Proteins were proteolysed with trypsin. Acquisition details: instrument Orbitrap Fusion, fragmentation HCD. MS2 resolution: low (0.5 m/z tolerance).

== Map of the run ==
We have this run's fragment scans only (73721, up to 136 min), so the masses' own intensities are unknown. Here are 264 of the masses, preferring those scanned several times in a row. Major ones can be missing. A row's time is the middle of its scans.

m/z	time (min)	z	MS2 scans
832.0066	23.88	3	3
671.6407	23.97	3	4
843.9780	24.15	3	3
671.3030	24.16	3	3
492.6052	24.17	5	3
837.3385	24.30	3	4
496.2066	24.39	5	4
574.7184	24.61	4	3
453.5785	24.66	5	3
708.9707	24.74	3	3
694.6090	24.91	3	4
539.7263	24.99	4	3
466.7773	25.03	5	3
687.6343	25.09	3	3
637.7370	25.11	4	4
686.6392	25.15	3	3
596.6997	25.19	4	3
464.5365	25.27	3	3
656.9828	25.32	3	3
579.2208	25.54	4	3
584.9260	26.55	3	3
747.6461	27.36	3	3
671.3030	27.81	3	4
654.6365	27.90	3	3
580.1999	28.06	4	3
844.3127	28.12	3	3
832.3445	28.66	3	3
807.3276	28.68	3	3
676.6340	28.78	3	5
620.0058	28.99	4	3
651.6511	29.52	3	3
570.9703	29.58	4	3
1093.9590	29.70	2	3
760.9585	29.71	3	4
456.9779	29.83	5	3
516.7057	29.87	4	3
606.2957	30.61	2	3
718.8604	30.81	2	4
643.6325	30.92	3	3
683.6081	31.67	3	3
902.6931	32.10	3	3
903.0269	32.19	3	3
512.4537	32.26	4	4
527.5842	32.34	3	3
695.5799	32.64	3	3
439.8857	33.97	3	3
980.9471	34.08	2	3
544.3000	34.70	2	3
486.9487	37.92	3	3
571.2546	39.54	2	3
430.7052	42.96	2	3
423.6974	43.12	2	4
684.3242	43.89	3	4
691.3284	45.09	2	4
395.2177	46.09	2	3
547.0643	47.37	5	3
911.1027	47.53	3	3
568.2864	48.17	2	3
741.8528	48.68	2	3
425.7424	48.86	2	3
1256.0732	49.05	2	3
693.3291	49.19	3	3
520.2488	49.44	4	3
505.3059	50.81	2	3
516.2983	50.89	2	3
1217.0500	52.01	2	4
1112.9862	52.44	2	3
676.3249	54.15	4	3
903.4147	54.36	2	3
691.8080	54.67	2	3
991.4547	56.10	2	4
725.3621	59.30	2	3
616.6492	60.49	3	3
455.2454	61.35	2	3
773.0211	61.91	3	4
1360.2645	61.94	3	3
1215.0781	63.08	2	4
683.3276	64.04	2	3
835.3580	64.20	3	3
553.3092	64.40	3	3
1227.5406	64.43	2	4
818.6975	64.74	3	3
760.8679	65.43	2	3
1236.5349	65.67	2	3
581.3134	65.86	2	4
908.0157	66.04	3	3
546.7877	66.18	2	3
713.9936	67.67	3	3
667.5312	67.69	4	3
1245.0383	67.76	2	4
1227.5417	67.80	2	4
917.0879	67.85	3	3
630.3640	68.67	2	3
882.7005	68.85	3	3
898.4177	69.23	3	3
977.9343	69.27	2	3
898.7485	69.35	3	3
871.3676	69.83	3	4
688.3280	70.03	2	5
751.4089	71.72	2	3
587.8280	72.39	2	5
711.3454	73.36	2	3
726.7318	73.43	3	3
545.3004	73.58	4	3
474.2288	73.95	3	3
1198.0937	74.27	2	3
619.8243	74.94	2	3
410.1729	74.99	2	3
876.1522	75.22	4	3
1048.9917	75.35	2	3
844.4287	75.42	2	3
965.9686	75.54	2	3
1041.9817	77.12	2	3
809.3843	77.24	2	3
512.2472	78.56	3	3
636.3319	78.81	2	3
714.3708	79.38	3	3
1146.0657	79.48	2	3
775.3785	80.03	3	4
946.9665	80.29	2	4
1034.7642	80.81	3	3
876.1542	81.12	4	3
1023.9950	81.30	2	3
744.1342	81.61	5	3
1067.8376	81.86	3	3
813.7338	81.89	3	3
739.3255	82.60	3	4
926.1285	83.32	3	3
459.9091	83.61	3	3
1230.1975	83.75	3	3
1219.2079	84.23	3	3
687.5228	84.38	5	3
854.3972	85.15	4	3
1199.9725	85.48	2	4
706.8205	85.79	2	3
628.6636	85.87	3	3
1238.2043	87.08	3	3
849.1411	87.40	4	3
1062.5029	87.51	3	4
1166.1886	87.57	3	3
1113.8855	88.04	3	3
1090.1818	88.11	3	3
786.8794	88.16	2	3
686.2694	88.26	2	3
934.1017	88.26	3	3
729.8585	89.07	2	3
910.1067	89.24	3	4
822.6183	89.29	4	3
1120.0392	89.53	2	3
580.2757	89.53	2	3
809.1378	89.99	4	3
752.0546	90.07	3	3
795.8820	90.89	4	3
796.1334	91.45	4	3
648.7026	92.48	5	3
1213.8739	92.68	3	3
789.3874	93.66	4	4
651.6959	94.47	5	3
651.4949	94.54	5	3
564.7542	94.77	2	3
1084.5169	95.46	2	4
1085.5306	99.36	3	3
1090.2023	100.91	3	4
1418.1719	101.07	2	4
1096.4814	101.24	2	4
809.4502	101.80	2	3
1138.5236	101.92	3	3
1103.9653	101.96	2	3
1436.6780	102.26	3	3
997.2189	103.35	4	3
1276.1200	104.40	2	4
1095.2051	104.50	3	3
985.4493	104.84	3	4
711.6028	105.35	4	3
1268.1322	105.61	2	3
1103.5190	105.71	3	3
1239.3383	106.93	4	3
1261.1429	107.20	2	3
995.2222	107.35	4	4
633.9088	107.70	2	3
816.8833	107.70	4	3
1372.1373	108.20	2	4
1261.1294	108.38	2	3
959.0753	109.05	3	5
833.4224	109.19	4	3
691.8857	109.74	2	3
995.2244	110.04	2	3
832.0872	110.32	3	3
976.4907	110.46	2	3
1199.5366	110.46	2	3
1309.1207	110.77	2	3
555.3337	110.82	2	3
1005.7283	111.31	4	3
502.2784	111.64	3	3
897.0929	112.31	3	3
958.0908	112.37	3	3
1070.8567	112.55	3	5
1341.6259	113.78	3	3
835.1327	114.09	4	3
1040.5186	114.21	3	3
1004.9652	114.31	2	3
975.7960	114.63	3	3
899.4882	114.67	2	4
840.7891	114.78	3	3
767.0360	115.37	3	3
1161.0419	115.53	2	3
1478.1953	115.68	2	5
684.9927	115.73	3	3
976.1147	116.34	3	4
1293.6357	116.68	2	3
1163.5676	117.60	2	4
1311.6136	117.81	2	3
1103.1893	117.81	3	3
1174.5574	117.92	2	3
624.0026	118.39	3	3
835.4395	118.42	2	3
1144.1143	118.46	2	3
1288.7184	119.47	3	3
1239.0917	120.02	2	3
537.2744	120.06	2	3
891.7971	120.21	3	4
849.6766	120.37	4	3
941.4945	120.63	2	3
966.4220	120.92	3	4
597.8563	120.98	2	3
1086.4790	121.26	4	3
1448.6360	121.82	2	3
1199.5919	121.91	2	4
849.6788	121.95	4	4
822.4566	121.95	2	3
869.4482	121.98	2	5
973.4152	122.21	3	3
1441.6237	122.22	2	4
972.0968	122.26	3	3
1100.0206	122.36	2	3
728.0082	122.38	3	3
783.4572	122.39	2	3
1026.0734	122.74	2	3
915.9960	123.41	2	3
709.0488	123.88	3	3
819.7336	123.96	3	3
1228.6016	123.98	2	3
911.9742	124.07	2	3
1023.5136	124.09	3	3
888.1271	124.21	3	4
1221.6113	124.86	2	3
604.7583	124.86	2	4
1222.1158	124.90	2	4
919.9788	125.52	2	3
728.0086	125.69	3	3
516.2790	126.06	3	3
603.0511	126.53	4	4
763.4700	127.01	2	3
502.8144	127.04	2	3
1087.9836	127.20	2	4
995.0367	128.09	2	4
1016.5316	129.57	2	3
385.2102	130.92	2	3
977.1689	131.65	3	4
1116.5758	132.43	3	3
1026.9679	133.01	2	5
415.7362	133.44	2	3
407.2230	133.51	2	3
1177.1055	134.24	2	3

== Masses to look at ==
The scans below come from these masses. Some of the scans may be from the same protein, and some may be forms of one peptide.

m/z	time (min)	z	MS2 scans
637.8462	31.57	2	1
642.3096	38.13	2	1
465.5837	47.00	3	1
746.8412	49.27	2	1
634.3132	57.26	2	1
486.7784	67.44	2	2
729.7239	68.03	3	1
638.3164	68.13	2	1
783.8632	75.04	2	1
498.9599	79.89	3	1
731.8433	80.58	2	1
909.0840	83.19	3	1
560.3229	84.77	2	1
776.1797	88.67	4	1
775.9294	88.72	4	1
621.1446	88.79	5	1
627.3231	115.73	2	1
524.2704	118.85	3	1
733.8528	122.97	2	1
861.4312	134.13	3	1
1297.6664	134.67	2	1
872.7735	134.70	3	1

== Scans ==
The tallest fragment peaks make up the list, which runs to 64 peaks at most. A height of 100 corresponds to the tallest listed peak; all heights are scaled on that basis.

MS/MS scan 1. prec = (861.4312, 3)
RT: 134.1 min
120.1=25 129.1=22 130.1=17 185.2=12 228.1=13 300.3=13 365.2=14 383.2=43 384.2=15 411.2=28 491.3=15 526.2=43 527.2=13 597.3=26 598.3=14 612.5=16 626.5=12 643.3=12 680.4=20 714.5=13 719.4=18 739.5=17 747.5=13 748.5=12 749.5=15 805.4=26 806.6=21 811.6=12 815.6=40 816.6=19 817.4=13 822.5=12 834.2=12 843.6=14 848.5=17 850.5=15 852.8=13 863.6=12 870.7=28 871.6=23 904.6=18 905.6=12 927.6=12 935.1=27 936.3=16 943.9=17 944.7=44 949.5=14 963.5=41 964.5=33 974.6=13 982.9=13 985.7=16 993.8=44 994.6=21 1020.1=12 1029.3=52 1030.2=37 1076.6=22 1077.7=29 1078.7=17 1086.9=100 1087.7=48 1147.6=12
Labelled peaks: 491.3 (y4); 719.4 (y6 +ID); 848.5 (y7 +E); 963.5 (y8 +D); 1076.6 (y9 +I); 612.5 (y10²⁺ +F); 815.6 (y14²⁺); 943.9 (y16²⁺ +EQ); 993.8 (y17²⁺ +V); 1029.3 (y18²⁺ +A); 1086.9 (y19²⁺ +D); 411.2 (b4); 526.2 (b5 +D); 597.3 (b6 +A); 1147.6 (b11); 680.4 (b13²⁺ +IV); 129.1 (y1-H2O); 870.7 (y15-H2O²⁺); 935.1 (y16-H2O²⁺); 383.2 (a4); 120.1 (immonium F); 527.2 (b5+i); 598.3 (b6+i)
Best hit: [-17.0265]-QDAIDAVEQHGIVFIDEIDKICK
ID confidence: fairly high, 90%

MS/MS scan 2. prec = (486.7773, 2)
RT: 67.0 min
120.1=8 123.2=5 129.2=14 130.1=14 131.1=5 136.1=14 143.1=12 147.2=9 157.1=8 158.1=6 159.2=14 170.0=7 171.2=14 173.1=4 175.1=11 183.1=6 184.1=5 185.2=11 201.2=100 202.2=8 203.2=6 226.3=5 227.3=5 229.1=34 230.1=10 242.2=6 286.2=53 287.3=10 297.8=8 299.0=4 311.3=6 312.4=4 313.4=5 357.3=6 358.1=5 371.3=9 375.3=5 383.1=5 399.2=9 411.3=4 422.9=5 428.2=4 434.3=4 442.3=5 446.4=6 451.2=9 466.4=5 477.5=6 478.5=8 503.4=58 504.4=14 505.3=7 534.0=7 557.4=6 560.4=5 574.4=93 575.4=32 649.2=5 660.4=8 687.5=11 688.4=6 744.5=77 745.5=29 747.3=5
Labelled peaks: 175.1 (y1 +R); 375.3 (y3 +SL); 446.4 (y4 +A); 503.4 (y5 +G); 574.4 (y6 +A); 687.5 (y7 +L); 744.5 (y8 +G); 229.1 (b2 +DL); 286.2 (b3 +G); 399.2 (b4 +L); 357.3 (y3-H2O); 557.4 (y6-NH3); 201.2 (a2); 371.3 (a4); 442.3 (a5); 504.4 (y5+i); 575.4 (y6+i); 688.4 (y7+i); 745.5 (y8+i)
Best hit: DLGLAGASLR
ID confidence: high, 99%

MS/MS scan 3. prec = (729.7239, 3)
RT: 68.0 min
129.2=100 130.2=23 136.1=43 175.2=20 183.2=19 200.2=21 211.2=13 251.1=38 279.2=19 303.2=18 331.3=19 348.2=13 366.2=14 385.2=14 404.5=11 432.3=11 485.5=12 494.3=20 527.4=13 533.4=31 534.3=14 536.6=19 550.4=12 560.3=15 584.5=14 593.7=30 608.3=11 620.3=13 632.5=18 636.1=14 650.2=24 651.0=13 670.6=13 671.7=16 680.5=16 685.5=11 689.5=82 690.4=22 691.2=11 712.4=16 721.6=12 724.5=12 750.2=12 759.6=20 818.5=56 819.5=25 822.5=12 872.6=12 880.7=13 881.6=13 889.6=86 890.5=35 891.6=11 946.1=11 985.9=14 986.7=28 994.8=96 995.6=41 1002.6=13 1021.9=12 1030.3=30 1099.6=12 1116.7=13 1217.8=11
Labelled peaks: 175.2 (y1 +R); 303.2 (y2 +Q); 432.3 (y3 +E); 533.4 (y4 +T); 632.5 (y5 +V); 689.5 (y6 +G); 818.5 (y7 +E); 1002.6 (y9 +LA); 1116.7 (y10 +N); 1217.8 (y11 +T); 759.6 (y13²⁺ +HY); 946.1 (y16²⁺ +ILF); 994.8 (y17²⁺ +P); 1030.3 (y18²⁺ +A); 200.2 (b2 +KA); 670.6 (b6); 404.5 (b7²⁺ +H); 536.6 (b9²⁺ +YT); 650.2 (b11²⁺ +NL); 685.5 (b12²⁺ +A); 750.2 (b13²⁺ +E); 1099.6 (y10-NH3); 880.7 (y15-H2O²⁺); 183.2 (b2-NH3); 279.2 (b3-H2O); 527.4 (b9-H2O²⁺); 584.5 (b10-H2O²⁺); 593.7 (b10²⁺ or y15³⁺); 889.6 (y15²⁺ or y8); 136.1 (immonium Y); 534.3 (y4+i); 690.4 (y6+i); 819.5 (y7+i)
Best hit: KAPILFHYTNLAEGVTEQR
ID confidence: high, 99%

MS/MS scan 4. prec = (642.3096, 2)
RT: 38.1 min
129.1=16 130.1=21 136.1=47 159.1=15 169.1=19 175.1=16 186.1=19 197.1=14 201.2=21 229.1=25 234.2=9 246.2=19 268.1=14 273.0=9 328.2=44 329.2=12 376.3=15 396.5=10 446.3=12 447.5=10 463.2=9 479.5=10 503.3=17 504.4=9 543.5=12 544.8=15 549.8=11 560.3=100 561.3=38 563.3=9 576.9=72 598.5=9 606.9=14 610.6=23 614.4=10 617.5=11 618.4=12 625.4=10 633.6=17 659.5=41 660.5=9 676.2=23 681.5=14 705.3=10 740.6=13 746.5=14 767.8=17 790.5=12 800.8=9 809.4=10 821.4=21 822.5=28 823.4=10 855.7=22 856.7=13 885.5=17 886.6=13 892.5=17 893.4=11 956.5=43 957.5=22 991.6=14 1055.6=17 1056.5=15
Labelled peaks: 234.2 (y2 +SK); 376.3 (y4 +AA); 681.5 (y7 +AAY); 885.5 (y9 +GM(ox)); 956.5 (y10 +A); 1055.6 (y11 +V); 576.9 (y12²⁺ +P); 229.1 (b2 +MP); 328.2 (b3 +V); 129.1 (y1-H2O); 201.2 (a2); 633.6 (precursor-H2O²⁺); 136.1 (immonium Y); 957.5 (y10+i); 1056.5 (y11+i)
Best hit: MPVAGM(ox)AAYAASK
ID confidence: high, 99%

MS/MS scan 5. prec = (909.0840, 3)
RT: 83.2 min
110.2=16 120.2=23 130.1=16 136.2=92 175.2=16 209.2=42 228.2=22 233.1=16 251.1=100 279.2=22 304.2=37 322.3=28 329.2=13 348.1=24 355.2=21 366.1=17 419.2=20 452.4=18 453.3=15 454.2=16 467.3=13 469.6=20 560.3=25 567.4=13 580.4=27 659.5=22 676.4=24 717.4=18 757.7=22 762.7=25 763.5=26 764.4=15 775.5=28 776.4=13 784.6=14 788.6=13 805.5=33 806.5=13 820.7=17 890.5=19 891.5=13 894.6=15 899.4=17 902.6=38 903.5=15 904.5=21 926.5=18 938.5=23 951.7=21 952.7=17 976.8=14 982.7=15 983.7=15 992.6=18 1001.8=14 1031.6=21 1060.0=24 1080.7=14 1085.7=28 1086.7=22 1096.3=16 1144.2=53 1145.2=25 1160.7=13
Labelled peaks: 175.2 (y1 +R); 304.2 (y2 +E); 467.3 (y3 +Y); 580.4 (y4 +L); 717.4 (y5 +H); 788.6 (y6 +A); 902.6 (y7 +N); 1031.6 (y8 +E); 1160.7 (y9 +E); 894.6 (y14²⁺); 209.2 (b2 +HA); 322.3 (b3 +L); 676.4 (b6 +PEQ); 775.5 (b7 +V); 938.5 (b8 +Y); 1085.7 (b9 +F); 110.2 (immonium H); 120.2 (immonium F); 136.2 (immonium Y); 776.4 (b7+i); 903.5 (y7+i); 1086.7 (b9+i)
Best hit: HALPEQVYFVCYDEENAHLYER
ID confidence: fairly high, 90%

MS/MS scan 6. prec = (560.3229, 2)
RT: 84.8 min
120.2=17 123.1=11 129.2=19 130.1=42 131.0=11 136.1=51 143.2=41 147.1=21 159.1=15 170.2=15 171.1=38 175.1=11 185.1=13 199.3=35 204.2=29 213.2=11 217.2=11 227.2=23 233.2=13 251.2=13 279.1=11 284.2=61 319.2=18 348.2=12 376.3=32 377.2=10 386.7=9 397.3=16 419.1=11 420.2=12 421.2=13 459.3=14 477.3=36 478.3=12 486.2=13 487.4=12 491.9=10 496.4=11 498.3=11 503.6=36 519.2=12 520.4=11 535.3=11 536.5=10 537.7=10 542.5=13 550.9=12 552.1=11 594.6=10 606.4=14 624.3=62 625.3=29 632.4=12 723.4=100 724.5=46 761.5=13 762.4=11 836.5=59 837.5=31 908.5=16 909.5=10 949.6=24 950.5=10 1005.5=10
Labelled peaks: 147.1 (y1 +K); 204.2 (y2 +G); 319.2 (y3 +N(deam)); 376.3 (y4 +G); 477.3 (y5 +T); 624.3 (y6 +F); 723.4 (y7 +V); 836.5 (y8 +I); 949.6 (y9 +I); 171.1 (b2 +GI); 284.2 (b3 +I); 397.3 (b4 +I); 496.4 (b5 +V); 129.2 (y1-H2O); 130.1 (y1-NH3); 459.3 (y5-H2O); 606.4 (y6-H2O); 143.2 (a2); 120.2 (immonium F); 377.2 (y4+i); 478.3 (y5+i); 625.3 (y6+i); 724.5 (y7+i); 837.5 (y8+i); 950.5 (y9+i)
Best hit: GIIIVFTGN(deam)GK
ID confidence: fairly high, 95%

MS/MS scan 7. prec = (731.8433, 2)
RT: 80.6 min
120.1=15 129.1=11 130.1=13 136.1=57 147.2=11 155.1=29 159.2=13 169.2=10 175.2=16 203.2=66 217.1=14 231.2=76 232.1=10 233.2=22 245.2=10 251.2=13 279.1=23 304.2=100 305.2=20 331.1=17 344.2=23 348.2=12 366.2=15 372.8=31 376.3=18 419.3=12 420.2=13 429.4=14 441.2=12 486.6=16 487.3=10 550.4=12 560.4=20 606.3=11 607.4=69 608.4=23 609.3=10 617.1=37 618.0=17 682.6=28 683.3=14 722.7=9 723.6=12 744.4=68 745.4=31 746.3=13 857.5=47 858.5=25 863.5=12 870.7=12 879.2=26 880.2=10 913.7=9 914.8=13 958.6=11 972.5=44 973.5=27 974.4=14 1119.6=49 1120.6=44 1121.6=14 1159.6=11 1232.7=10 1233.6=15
Labelled peaks: 175.2 (y1 +R); 304.2 (y2 +E); 419.3 (y3 +D); 550.4 (y4 +M); 607.4 (y5 +G); 744.4 (y6 +H); 372.8 (y6²⁺); 857.5 (y7 +L); 429.4 (y7²⁺); 972.5 (y8 +D); 1119.6 (y9 +F); 560.4 (y9²⁺); 1232.7 (y10 +L); 617.1 (y10²⁺); 682.6 (y11²⁺ +M); 231.2 (b2 +VM); 344.2 (b3 +L); 606.3 (b5 +FD); 913.7 (b8 +LHG); 1159.6 (b10 +MD); 203.2 (a2); 120.1 (immonium F); 608.4 (y5+i); 745.4 (y6+i); 858.5 (y7+i); 973.5 (y8+i)
Best hit: VMLFDLHGMDER
ID confidence: high, 99%

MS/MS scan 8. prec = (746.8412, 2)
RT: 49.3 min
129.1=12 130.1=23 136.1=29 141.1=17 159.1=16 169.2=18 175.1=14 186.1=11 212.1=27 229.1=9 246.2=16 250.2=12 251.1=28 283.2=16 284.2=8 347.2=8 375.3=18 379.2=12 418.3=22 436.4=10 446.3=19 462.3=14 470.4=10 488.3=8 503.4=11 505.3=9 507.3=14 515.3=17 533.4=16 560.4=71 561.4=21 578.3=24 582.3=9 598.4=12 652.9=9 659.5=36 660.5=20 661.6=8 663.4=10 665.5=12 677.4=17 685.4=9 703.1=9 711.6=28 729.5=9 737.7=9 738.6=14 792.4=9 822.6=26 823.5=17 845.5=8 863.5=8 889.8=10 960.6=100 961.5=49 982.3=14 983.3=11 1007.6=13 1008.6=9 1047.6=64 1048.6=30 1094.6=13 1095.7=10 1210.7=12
Labelled peaks: 379.2 (y3 +CEK); 507.3 (y4 +Q); 578.3 (y5 +A); 677.4 (y6 +V); 792.4 (y7 +D); 863.5 (y8 +A); 960.6 (y9 +P); 1047.6 (y10 +S); 1210.7 (y11 +Y); 711.6 (y13²⁺ +PN); 169.2 (b2 +AP); 283.2 (b3 +N); 446.3 (b4 +Y); 533.4 (b5 +S); 129.1 (y1-H2O); 130.1 (y1-NH3); 560.4 (y5-H2O); 659.5 (y6-H2O); 845.5 (y8-H2O); 515.3 (b5-H2O); 141.1 (a2); 418.3 (a4); 505.3 (a5); 136.1 (immonium Y); 561.4 (y5-H2O+i); 660.5 (y6-H2O+i); 961.5 (y9+i); 1048.6 (y10+i)
Best hit: APNYSPADVAQCEK
ID confidence: fairly high, 90%

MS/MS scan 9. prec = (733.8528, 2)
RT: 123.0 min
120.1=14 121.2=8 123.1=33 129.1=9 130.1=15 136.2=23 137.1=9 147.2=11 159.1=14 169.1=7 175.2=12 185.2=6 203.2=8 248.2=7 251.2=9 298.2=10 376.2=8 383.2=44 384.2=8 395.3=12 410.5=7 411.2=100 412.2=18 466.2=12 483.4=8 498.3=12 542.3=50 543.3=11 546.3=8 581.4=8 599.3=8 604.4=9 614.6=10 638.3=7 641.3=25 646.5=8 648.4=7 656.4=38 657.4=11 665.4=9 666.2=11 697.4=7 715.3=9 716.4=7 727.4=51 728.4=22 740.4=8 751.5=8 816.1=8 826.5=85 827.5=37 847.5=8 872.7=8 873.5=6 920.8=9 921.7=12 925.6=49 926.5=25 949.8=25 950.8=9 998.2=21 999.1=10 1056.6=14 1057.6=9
Labelled peaks: 147.2 (y1 +K); 248.2 (y2 +T); 395.3 (y3 +F); 498.3 (y4 +C); 599.3 (y5 +T); 656.4 (y6 +G); 727.4 (y7 +A); 826.5 (y8 +V); 925.6 (y9 +V); 1056.6 (y10 +M); 298.2 (b3 +[-17.0265]-QAD); 411.2 (b4 +L); 542.3 (b5 +M); 641.3 (b6 +V); 740.4 (b7 +V); 129.1 (y1-H2O); 130.1 (y1-NH3); 581.4 (y5-H2O); 638.3 (y6-H2O); 383.2 (a4); 120.1 (immonium F); 412.2 (b4+i); 543.3 (b5+i); 657.4 (y6+i); 728.4 (y7+i); 827.5 (y8+i); 926.5 (y9+i); 1057.6 (y10+i)
Best hit: [-17.0265]-QADLMVVAGTCFTK
ID confidence: fairly high, 90%

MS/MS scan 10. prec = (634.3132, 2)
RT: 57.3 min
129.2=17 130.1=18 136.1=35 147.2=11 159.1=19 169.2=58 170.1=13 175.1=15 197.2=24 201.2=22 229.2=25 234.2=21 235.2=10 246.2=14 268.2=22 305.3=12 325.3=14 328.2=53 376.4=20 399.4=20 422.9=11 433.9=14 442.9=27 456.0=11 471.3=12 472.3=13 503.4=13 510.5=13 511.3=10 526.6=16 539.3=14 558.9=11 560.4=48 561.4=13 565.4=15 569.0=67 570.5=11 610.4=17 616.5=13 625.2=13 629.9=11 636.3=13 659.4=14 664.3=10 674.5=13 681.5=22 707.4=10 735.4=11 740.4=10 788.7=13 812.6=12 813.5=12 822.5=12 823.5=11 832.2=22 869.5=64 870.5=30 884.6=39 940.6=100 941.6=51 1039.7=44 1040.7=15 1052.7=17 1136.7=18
Against scan 4, this peptide measures about 15.99 Da lighter. The peaks in common include that scan's b2, b3, y2, y4 and y7. Shifted by that mass, divided by the ion's charge: that scan's y9 to 869.5, y10 to 940.6, y11 to 1039.7, y12²⁺ to 569.0.
Labelled peaks: 147.2 (y1 +K); 234.2 (y2 +S); 305.3 (y3 +A); 376.4 (y4 +A); 539.3 (y5 +Y); 610.4 (y6 +A); 681.5 (y7 +A); 812.6 (y8 +M); 869.5 (y9 +G); 940.6 (y10 +A); 1039.7 (y11 +V); 1136.7 (y12 +P); 569.0 (y12²⁺); 229.2 (b2 +MP); 328.2 (b3 +V); 399.4 (b4 +A); 129.2 (y1-H2O); 201.2 (a2); 136.1 (immonium Y); 870.5 (y9+i); 941.6 (y10+i); 1040.7 (y11+i)
Best hit: MPVAGMAAYAASK
ID confidence: high, 99%

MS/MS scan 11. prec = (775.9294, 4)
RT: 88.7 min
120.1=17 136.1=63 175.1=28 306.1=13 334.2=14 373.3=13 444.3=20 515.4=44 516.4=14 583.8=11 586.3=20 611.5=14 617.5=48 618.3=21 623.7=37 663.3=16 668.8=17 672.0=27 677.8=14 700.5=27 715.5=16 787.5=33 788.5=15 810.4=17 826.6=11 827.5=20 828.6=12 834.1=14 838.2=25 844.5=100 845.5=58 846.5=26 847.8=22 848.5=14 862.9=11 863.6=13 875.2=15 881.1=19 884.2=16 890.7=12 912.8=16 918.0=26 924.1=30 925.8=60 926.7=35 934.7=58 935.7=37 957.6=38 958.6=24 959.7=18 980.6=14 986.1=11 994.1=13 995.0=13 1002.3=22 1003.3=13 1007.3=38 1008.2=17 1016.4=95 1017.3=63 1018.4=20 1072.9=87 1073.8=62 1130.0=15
Labelled peaks: 175.1 (y1 +R); 373.3 (y3 +VV); 444.3 (y4 +A); 515.4 (y5 +A); 586.3 (y6 +A); 700.5 (y7 +N); 787.5 (y8 +S); 844.5 (y9 +G); 957.6 (y10 +L); 617.5 (y12²⁺ +YL); 881.1 (y17²⁺); 663.3 (b6); 884.2 (b16²⁺); 934.7 (b17²⁺ +T); 623.7 (b17³⁺); 1016.4 (b18²⁺ +Y); 1072.9 (b19²⁺ +L); 827.5 (y9-NH3); 875.2 (b16-H2O²⁺); 925.8 (b17-H2O²⁺); 1007.3 (b18-H2O²⁺); 136.1 (immonium Y); 516.4 (y5+i); 788.5 (y8+i); 828.6 (y9-NH3+i); 845.5 (y9+i); 958.6 (y10+i)
Best hit: IPAHMIIIASHRPDITTYLLGSNAAAVVR
ID confidence: high, 99%

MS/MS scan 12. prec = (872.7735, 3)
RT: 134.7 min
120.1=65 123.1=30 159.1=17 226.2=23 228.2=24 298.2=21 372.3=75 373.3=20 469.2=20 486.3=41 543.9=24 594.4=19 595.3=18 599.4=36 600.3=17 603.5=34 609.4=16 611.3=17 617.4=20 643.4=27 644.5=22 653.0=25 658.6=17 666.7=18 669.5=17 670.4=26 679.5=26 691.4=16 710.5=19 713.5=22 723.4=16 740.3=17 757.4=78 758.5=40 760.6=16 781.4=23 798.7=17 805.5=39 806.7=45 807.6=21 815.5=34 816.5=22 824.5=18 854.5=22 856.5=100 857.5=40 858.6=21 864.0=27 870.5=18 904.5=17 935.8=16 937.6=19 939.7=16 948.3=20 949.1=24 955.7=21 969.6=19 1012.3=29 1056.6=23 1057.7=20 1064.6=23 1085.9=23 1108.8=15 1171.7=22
Labelled peaks: 372.3 (y3 +PQK); 486.3 (y4 +N); 599.4 (y5 +I); 670.4 (y6 +A); 757.4 (y7 +S); 856.5 (y8 +V); 969.6 (y9 +I); 1056.6 (y10 +S); 955.7 (y17²⁺); 1012.3 (y18²⁺ +L); 1085.9 (y19²⁺ +F); 594.4 (b5); 723.4 (b12²⁺); 824.5 (b14²⁺ +DS); 469.2 (y4-NH3); 815.5 (b14-H2O²⁺); 1171.7 (y11 or b21²⁺); 120.1 (immonium F); 373.3 (y3+i); 600.3 (y5+i); 758.5 (y7+i); 857.5 (y8+i)
Best hit: FGQNFLNDQFVIDSIVSAINPQK and a sodium ion in place of a proton (+21.982 Da), position not fixed by the fragments
ID confidence: fairly high, 90%

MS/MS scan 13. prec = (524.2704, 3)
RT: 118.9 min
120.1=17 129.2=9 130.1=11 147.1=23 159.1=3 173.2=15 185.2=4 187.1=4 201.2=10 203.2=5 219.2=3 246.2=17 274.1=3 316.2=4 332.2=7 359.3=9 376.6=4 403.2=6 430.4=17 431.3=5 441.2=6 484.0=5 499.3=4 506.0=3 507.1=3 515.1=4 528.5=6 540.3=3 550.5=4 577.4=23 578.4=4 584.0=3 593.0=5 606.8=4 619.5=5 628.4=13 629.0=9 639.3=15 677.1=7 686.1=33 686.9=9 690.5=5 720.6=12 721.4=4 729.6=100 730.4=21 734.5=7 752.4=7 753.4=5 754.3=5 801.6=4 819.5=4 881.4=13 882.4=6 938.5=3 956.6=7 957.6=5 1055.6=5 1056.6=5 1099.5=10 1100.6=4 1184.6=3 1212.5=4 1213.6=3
Labelled peaks: 147.1 (y1 +K); 246.2 (y2 +V); 359.3 (y3 +L); 430.4 (y4 +A); 577.4 (y5 +F); 690.5 (y6 +L); 819.5 (y7 +E); 956.6 (y8 +D(na)); 1055.6 (y9 +V); 528.5 (y9²⁺); 1184.6 (y10 +E); 593.0 (y10²⁺); 628.4 (y11²⁺ +A); 686.1 (y12²⁺ +D); 729.6 (y13²⁺ +S); 201.2 (b2 +LS); 316.2 (b3 +D); 752.4 (b7); 881.4 (b8 +E); 1212.5 (b11 +LFA); 606.8 (b11²⁺); 129.2 (y1-H2O); 130.1 (y1-NH3); 938.5 (y8-H2O); 720.6 (y13-H2O²⁺); 173.2 (a2); 120.1 (immonium F); 431.3 (y4+i); 578.4 (y5+i); 882.4 (b8+i); 957.6 (y8+i); 1213.6 (b11+i)
Best hit: LSDAEVDELFALVK + a sodium ion in place of a proton (+21.982 Da) (site open)
ID confidence: fairly high, 90%

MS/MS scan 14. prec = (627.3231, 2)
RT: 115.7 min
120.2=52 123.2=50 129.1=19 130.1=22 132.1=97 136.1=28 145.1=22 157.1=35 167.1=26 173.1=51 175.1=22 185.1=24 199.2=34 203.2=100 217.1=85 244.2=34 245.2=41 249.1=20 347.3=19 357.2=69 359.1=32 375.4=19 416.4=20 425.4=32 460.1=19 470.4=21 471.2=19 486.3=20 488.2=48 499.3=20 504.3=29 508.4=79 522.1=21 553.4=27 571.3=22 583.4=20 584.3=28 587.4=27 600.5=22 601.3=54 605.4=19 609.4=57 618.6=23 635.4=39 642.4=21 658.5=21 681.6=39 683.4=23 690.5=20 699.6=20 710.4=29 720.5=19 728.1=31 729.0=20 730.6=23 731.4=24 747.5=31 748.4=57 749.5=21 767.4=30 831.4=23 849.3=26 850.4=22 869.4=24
Labelled peaks: 132.1 (y1 +I); 203.2 (y2 +A); 245.2 (b2 +ML); 359.1 (b3 +N); 488.2 (b4 +E); 601.3 (b5 +L); 748.4 (b6 +F); 849.3 (b7 +T); 185.1 (y2-H2O); 584.3 (b5-NH3); 731.4 (b6-NH3); 831.4 (b7-H2O); 217.1 (a2); 460.1 (a4); 618.6 (precursor-H2O²⁺); 120.2 (immonium F); 749.5 (b6+i)
Best hit: MLNELFTTTAI
ID confidence: high, 99%

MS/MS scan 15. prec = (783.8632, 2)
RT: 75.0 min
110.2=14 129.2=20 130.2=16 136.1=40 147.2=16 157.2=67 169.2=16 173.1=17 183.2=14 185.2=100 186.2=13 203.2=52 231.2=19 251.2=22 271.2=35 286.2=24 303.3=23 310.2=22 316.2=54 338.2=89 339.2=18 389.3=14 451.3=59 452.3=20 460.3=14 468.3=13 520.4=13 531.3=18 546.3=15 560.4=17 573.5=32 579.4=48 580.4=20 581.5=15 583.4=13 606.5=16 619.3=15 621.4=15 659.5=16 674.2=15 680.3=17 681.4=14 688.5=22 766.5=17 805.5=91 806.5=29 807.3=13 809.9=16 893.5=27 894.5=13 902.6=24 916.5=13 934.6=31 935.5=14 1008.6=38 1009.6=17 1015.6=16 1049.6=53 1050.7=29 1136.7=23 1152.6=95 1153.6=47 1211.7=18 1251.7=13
Labelled peaks: 147.2 (y1 +K); 389.3 (y3 +EL); 520.4 (y4 +M); 621.4 (y5 +T); 805.5 (y7 +PS); 934.6 (y8 +E); 1049.6 (y9 +D); 1152.6 (y10 +C); 1251.7 (y11 +V); 185.2 (b2 +AI); 316.2 (b3 +M); 129.2 (y1-H2O); 157.2 (a2); 806.5 (y7+i); 935.5 (y8+i); 1050.7 (y9+i); 1153.6 (y10+i)
Best hit: AIMVCDEPSTMELK
ID confidence: fairly high, 90%

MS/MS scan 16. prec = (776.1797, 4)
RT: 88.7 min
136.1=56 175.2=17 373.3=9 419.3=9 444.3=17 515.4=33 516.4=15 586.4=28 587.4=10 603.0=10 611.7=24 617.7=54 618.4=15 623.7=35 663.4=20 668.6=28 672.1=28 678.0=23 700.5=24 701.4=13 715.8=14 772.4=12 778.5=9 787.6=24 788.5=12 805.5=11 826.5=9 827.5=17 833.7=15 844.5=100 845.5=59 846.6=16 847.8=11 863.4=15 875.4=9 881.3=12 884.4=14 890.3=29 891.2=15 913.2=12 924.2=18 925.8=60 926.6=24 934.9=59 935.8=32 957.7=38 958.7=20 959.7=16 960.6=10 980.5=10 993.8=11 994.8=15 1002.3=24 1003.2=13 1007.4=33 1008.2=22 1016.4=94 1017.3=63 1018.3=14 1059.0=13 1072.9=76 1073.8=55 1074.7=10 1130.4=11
Labelled peaks: 175.2 (y1 +R); 373.3 (y3 +VV); 444.3 (y4 +A); 515.4 (y5 +A); 586.4 (y6 +A); 700.5 (y7 +N); 787.6 (y8 +S); 844.5 (y9 +G); 957.7 (y10 +L); 881.3 (y17²⁺); 419.3 (b4); 663.4 (b6 +MI); 1016.4 (b18²⁺); 1072.9 (b19²⁺ +L); 136.1 (immonium Y); 587.4 (y6+i); 701.4 (y7+i); 788.5 (y8+i); 845.5 (y9+i); 958.7 (y10+i)
Best hit: IPAHMIIIASHR(cit)PDITTYLLGSNAAAVVR
ID confidence: very low, 25%
Runners-up: IPAHMIIIASHRPDITTYLLGSNAAAVVR selected as M+1 (very low, 20%); IPAHMIIIASHRPDITTYLLGSN(deam)AAAVVR (very low, 10%)

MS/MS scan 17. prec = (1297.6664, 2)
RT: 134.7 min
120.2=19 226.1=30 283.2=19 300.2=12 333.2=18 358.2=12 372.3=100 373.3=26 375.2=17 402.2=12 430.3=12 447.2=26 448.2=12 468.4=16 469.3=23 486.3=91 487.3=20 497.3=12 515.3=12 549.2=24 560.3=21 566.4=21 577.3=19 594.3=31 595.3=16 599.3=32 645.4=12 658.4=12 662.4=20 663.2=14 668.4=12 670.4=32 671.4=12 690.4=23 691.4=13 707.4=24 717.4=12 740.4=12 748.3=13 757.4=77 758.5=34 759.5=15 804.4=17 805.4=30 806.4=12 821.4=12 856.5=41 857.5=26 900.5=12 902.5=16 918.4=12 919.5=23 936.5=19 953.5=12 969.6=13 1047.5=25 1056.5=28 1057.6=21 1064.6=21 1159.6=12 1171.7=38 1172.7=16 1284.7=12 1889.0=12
Against scan 12, this peptide measures about 21.98 Da lighter. Shared peaks include that scan's y3, y4, y5, y6, y7, y8, y9 and y10.
Labelled peaks: 372.3 (y3 +PQK); 486.3 (y4 +N); 599.3 (y5 +I); 670.4 (y6 +A); 757.4 (y7 +S); 856.5 (y8 +V); 969.6 (y9 +I); 1056.5 (y10 +S); 1171.7 (y11 +D); 1284.7 (y12 +I); 333.2 (b3 +FGQ); 447.2 (b4 +N); 594.3 (b5 +F); 707.4 (b6 +L); 821.4 (b7 +N); 936.5 (b8 +D); 1064.6 (b9 +Q); 468.4 (y4-H2O); 469.3 (y4-NH3); 740.4 (y7-NH3); 430.3 (b4-NH3); 577.3 (b5-NH3); 690.4 (b6-NH3); 804.4 (b7-NH3); 918.4 (b8-H2O); 919.5 (b8-NH3); 1047.5 (b9-NH3); 566.4 (a5); 373.3 (y3+i); 487.3 (y4+i); 595.3 (b5+i); 671.4 (y6+i); 691.4 (b6-NH3+i); 758.5 (y7+i); 857.5 (y8+i); 1057.6 (y10+i); 1172.7 (y11+i)
Best hit: FGQNFLNDQFVIDSIVSAINPQK
ID confidence: high, 99%

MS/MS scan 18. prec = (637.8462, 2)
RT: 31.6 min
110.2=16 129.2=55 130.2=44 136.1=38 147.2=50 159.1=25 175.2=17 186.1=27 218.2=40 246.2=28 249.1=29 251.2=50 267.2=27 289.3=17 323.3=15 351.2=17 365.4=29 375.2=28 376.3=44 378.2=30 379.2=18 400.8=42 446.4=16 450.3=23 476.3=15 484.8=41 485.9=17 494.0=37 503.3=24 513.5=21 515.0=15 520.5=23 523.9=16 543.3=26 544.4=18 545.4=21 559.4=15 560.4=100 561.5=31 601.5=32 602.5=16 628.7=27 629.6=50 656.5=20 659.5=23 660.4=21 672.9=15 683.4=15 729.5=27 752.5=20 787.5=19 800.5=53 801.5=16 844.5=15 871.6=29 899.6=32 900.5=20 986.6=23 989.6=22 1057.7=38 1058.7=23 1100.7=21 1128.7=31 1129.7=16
Labelled peaks: 147.2 (y1 +K); 218.2 (y2 +A); 289.3 (y3 +A); 376.3 (y4 +S); 900.5 (y9); 375.2 (b3 +RFA); 601.5 (b5 +PE); 729.5 (b6 +Q); 800.5 (b7 +A); 400.8 (b7²⁺); 899.6 (b8 +V); 986.6 (b9 +S); 494.0 (b9²⁺); 1057.7 (b10 +A); 1128.7 (b11 +A); 656.5 (y7-H2O); 129.2 (a1); 871.6 (a8); 1100.7 (a11 or y11-H2O); 602.5 (b5+i); 801.5 (b7+i); 1058.7 (b10+i); 1129.7 (b11+i)
Best hit: RFAPEQAVSAAK
ID confidence: high, 99%

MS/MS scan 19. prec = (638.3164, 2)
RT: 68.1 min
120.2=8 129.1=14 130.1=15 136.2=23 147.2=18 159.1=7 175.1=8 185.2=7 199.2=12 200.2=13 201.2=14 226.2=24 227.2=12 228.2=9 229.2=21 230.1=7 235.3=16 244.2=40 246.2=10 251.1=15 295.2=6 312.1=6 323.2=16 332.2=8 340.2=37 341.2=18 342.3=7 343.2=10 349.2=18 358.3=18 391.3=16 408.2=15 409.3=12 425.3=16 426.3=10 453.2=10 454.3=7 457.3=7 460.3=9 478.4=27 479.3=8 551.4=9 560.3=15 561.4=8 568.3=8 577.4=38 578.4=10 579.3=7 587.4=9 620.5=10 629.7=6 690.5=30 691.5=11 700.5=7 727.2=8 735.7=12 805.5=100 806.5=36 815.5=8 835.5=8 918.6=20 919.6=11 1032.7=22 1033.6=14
Labelled peaks: 147.2 (y1 +K); 246.2 (y2 +V); 349.2 (y3 +C); 478.4 (y4 +E); 577.4 (y5 +V); 690.5 (y6 +I); 805.5 (y7 +D); 918.6 (y8 +I); 1032.7 (y9 +N); 244.2 (b2 +EN); 358.3 (b3 +N); 129.1 (y1-H2O); 130.1 (y1-NH3); 226.2 (b2-H2O); 340.2 (b3-H2O); 453.2 (b4-H2O); 568.3 (b5-H2O); 479.3 (y4+i); 578.4 (y5+i); 691.5 (y6+i); 806.5 (y7+i); 919.6 (y8+i); 1033.6 (y9+i)
Best hit: ENNIDIVECVK
ID confidence: fairly high, 90%

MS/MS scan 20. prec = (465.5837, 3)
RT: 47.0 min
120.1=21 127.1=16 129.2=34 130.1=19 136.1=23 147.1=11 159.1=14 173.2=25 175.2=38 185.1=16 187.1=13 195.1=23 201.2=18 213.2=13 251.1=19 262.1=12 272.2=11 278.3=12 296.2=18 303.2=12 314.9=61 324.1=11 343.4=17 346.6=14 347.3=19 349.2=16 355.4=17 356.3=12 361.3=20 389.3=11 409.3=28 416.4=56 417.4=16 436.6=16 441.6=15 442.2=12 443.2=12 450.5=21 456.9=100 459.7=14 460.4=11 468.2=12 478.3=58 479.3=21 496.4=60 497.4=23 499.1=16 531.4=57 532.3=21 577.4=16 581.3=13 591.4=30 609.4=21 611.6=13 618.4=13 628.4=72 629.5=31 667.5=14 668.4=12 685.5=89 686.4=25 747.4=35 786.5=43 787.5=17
Labelled peaks: 175.2 (y1 +R); 303.2 (y2 +Q); 416.4 (y3 +L); 531.4 (y4 +D); 628.4 (y5 +P); 314.9 (y5²⁺); 685.5 (y6 +G); 343.4 (y6²⁺); 786.5 (y7 +T); 450.5 (y8²⁺ +L); 195.1 (b2 +HG); 296.2 (b3 +T); 409.3 (b4 +I); 496.4 (b5 +S); 609.4 (b6 +L); 478.3 (b5-H2O); 459.7 (precursor-H2O³⁺); 417.4 (y3+i); 479.3 (b5-H2O+i); 497.4 (b5+i); 532.3 (y4+i); 686.4 (y6+i); 787.5 (y7+i)
Best hit: HGTISLTGPDLQR
ID confidence: high, 99%

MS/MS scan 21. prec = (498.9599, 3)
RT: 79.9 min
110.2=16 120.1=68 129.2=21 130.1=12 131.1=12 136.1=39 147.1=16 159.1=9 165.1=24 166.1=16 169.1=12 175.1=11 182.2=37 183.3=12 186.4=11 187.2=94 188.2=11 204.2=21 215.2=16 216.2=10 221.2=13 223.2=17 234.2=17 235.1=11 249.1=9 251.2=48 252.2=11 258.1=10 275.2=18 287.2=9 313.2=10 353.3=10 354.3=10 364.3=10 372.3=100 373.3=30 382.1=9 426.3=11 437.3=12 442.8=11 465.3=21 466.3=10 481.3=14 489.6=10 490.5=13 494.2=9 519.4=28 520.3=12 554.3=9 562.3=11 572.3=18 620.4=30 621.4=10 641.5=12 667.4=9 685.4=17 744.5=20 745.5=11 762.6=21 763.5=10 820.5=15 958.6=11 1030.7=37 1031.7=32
Labelled peaks: 147.1 (y1 +K); 204.2 (y2 +G); 275.2 (y3 +A); 372.3 (y4 +P); 519.4 (y5 +F); 620.4 (y6 +T); 820.5 (y8 +SL); 1030.7 (y10 +PL); 215.2 (b2 +TL); 465.3 (b4 +LH); 762.6 (b7 +PLS); 382.1 (b7²⁺); 129.2 (y1-H2O); 744.5 (b7-H2O); 958.6 (b9-H2O); 187.2 (a2); 437.3 (a4); 562.3 (b5 or b10²⁺); 110.2 (immonium H); 120.1 (immonium F); 373.3 (y4+i); 520.3 (y5+i); 621.4 (y6+i); 745.5 (b7-H2O+i); 763.5 (b7+i)
Best hit: TLLHPLSLTFPAGK
ID confidence: high, 99%

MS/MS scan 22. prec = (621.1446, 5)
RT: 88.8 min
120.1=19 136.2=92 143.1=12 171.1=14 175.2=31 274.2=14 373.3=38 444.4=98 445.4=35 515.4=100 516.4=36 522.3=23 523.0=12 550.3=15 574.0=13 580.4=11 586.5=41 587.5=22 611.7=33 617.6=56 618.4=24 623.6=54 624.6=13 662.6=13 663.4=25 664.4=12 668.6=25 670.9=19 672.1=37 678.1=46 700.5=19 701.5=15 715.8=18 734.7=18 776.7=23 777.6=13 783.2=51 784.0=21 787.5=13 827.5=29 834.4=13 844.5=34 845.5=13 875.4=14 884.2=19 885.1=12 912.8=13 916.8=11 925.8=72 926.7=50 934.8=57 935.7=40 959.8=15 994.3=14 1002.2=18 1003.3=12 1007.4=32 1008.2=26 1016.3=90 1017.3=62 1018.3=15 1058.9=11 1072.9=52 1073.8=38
Labelled peaks: 175.2 (y1 +R); 274.2 (y2 +V); 373.3 (y3 +V); 444.4 (y4 +A); 515.4 (y5 +A); 586.5 (y6 +A); 700.5 (y7 +N); 787.5 (y8 +S); 844.5 (y9 +G); 959.8 (y18²⁺); 550.3 (b5); 663.4 (b6 +I); 678.1 (b18³⁺); 1072.9 (b19²⁺ +L); 522.3 (a5); 136.2 (immonium Y); 445.4 (y4+i); 516.4 (y5+i); 664.4 (b6+i); 845.5 (y9+i)
Best hit: IPAHMIIIASHR(cit)PDITTYLLGSNAAAVVR
ID confidence: very low, 35%
Runners-up: IPAHMIIIASHRPDITTYLLGSN(deam)AAAVVR (very low, 20%); IPAHMIIIASHRPDITTYLLGSNAAAVVR selected as M+1 (very low, 15%)

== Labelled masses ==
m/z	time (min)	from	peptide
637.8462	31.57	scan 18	RFAPEQAVSAAK
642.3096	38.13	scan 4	MPVAGM(ox)AAYAASK
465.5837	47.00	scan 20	HGTISLTGPDLQR
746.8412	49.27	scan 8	APNYSPADVAQCEK
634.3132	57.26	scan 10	MPVAGMAAYAASK
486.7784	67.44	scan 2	DLGLAGASLR
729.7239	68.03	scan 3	KAPILFHYTNLAEGVTEQR
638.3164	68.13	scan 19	ENNIDIVECVK
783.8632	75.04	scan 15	AIMVCDEPSTMELK
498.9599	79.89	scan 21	TLLHPLSLTFPAGK
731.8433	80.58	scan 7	VMLFDLHGMDER
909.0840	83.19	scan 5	HALPEQVYFVCYDEENAHLYER
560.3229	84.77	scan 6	GIIIVFTGN(deam)GK
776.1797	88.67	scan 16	IPAHMIIIASHR(cit)PDITTYLLGSNAAAVVR (only a guess)
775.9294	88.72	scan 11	IPAHMIIIASHRPDITTYLLGSNAAAVVR
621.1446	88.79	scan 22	IPAHMIIIASHR(cit)PDITTYLLGSNAAAVVR (only a guess)
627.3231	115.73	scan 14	MLNELFTTTAI
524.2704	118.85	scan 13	LSDAEVDELFALVK with a sodium ion in place of a proton (+21.982 Da) (unlocalised)
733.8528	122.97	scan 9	[-17.0265]-QADLMVVAGTCFTK
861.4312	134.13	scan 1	[-17.0265]-QDAIDAVEQHGIVFIDEIDKICK
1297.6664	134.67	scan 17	FGQNFLNDQFVIDSIVSAINPQK
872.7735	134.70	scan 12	FGQNFLNDQFVIDSIVSAINPQK, carrying a sodium ion in place of a proton (+21.982 Da) at an undetermined site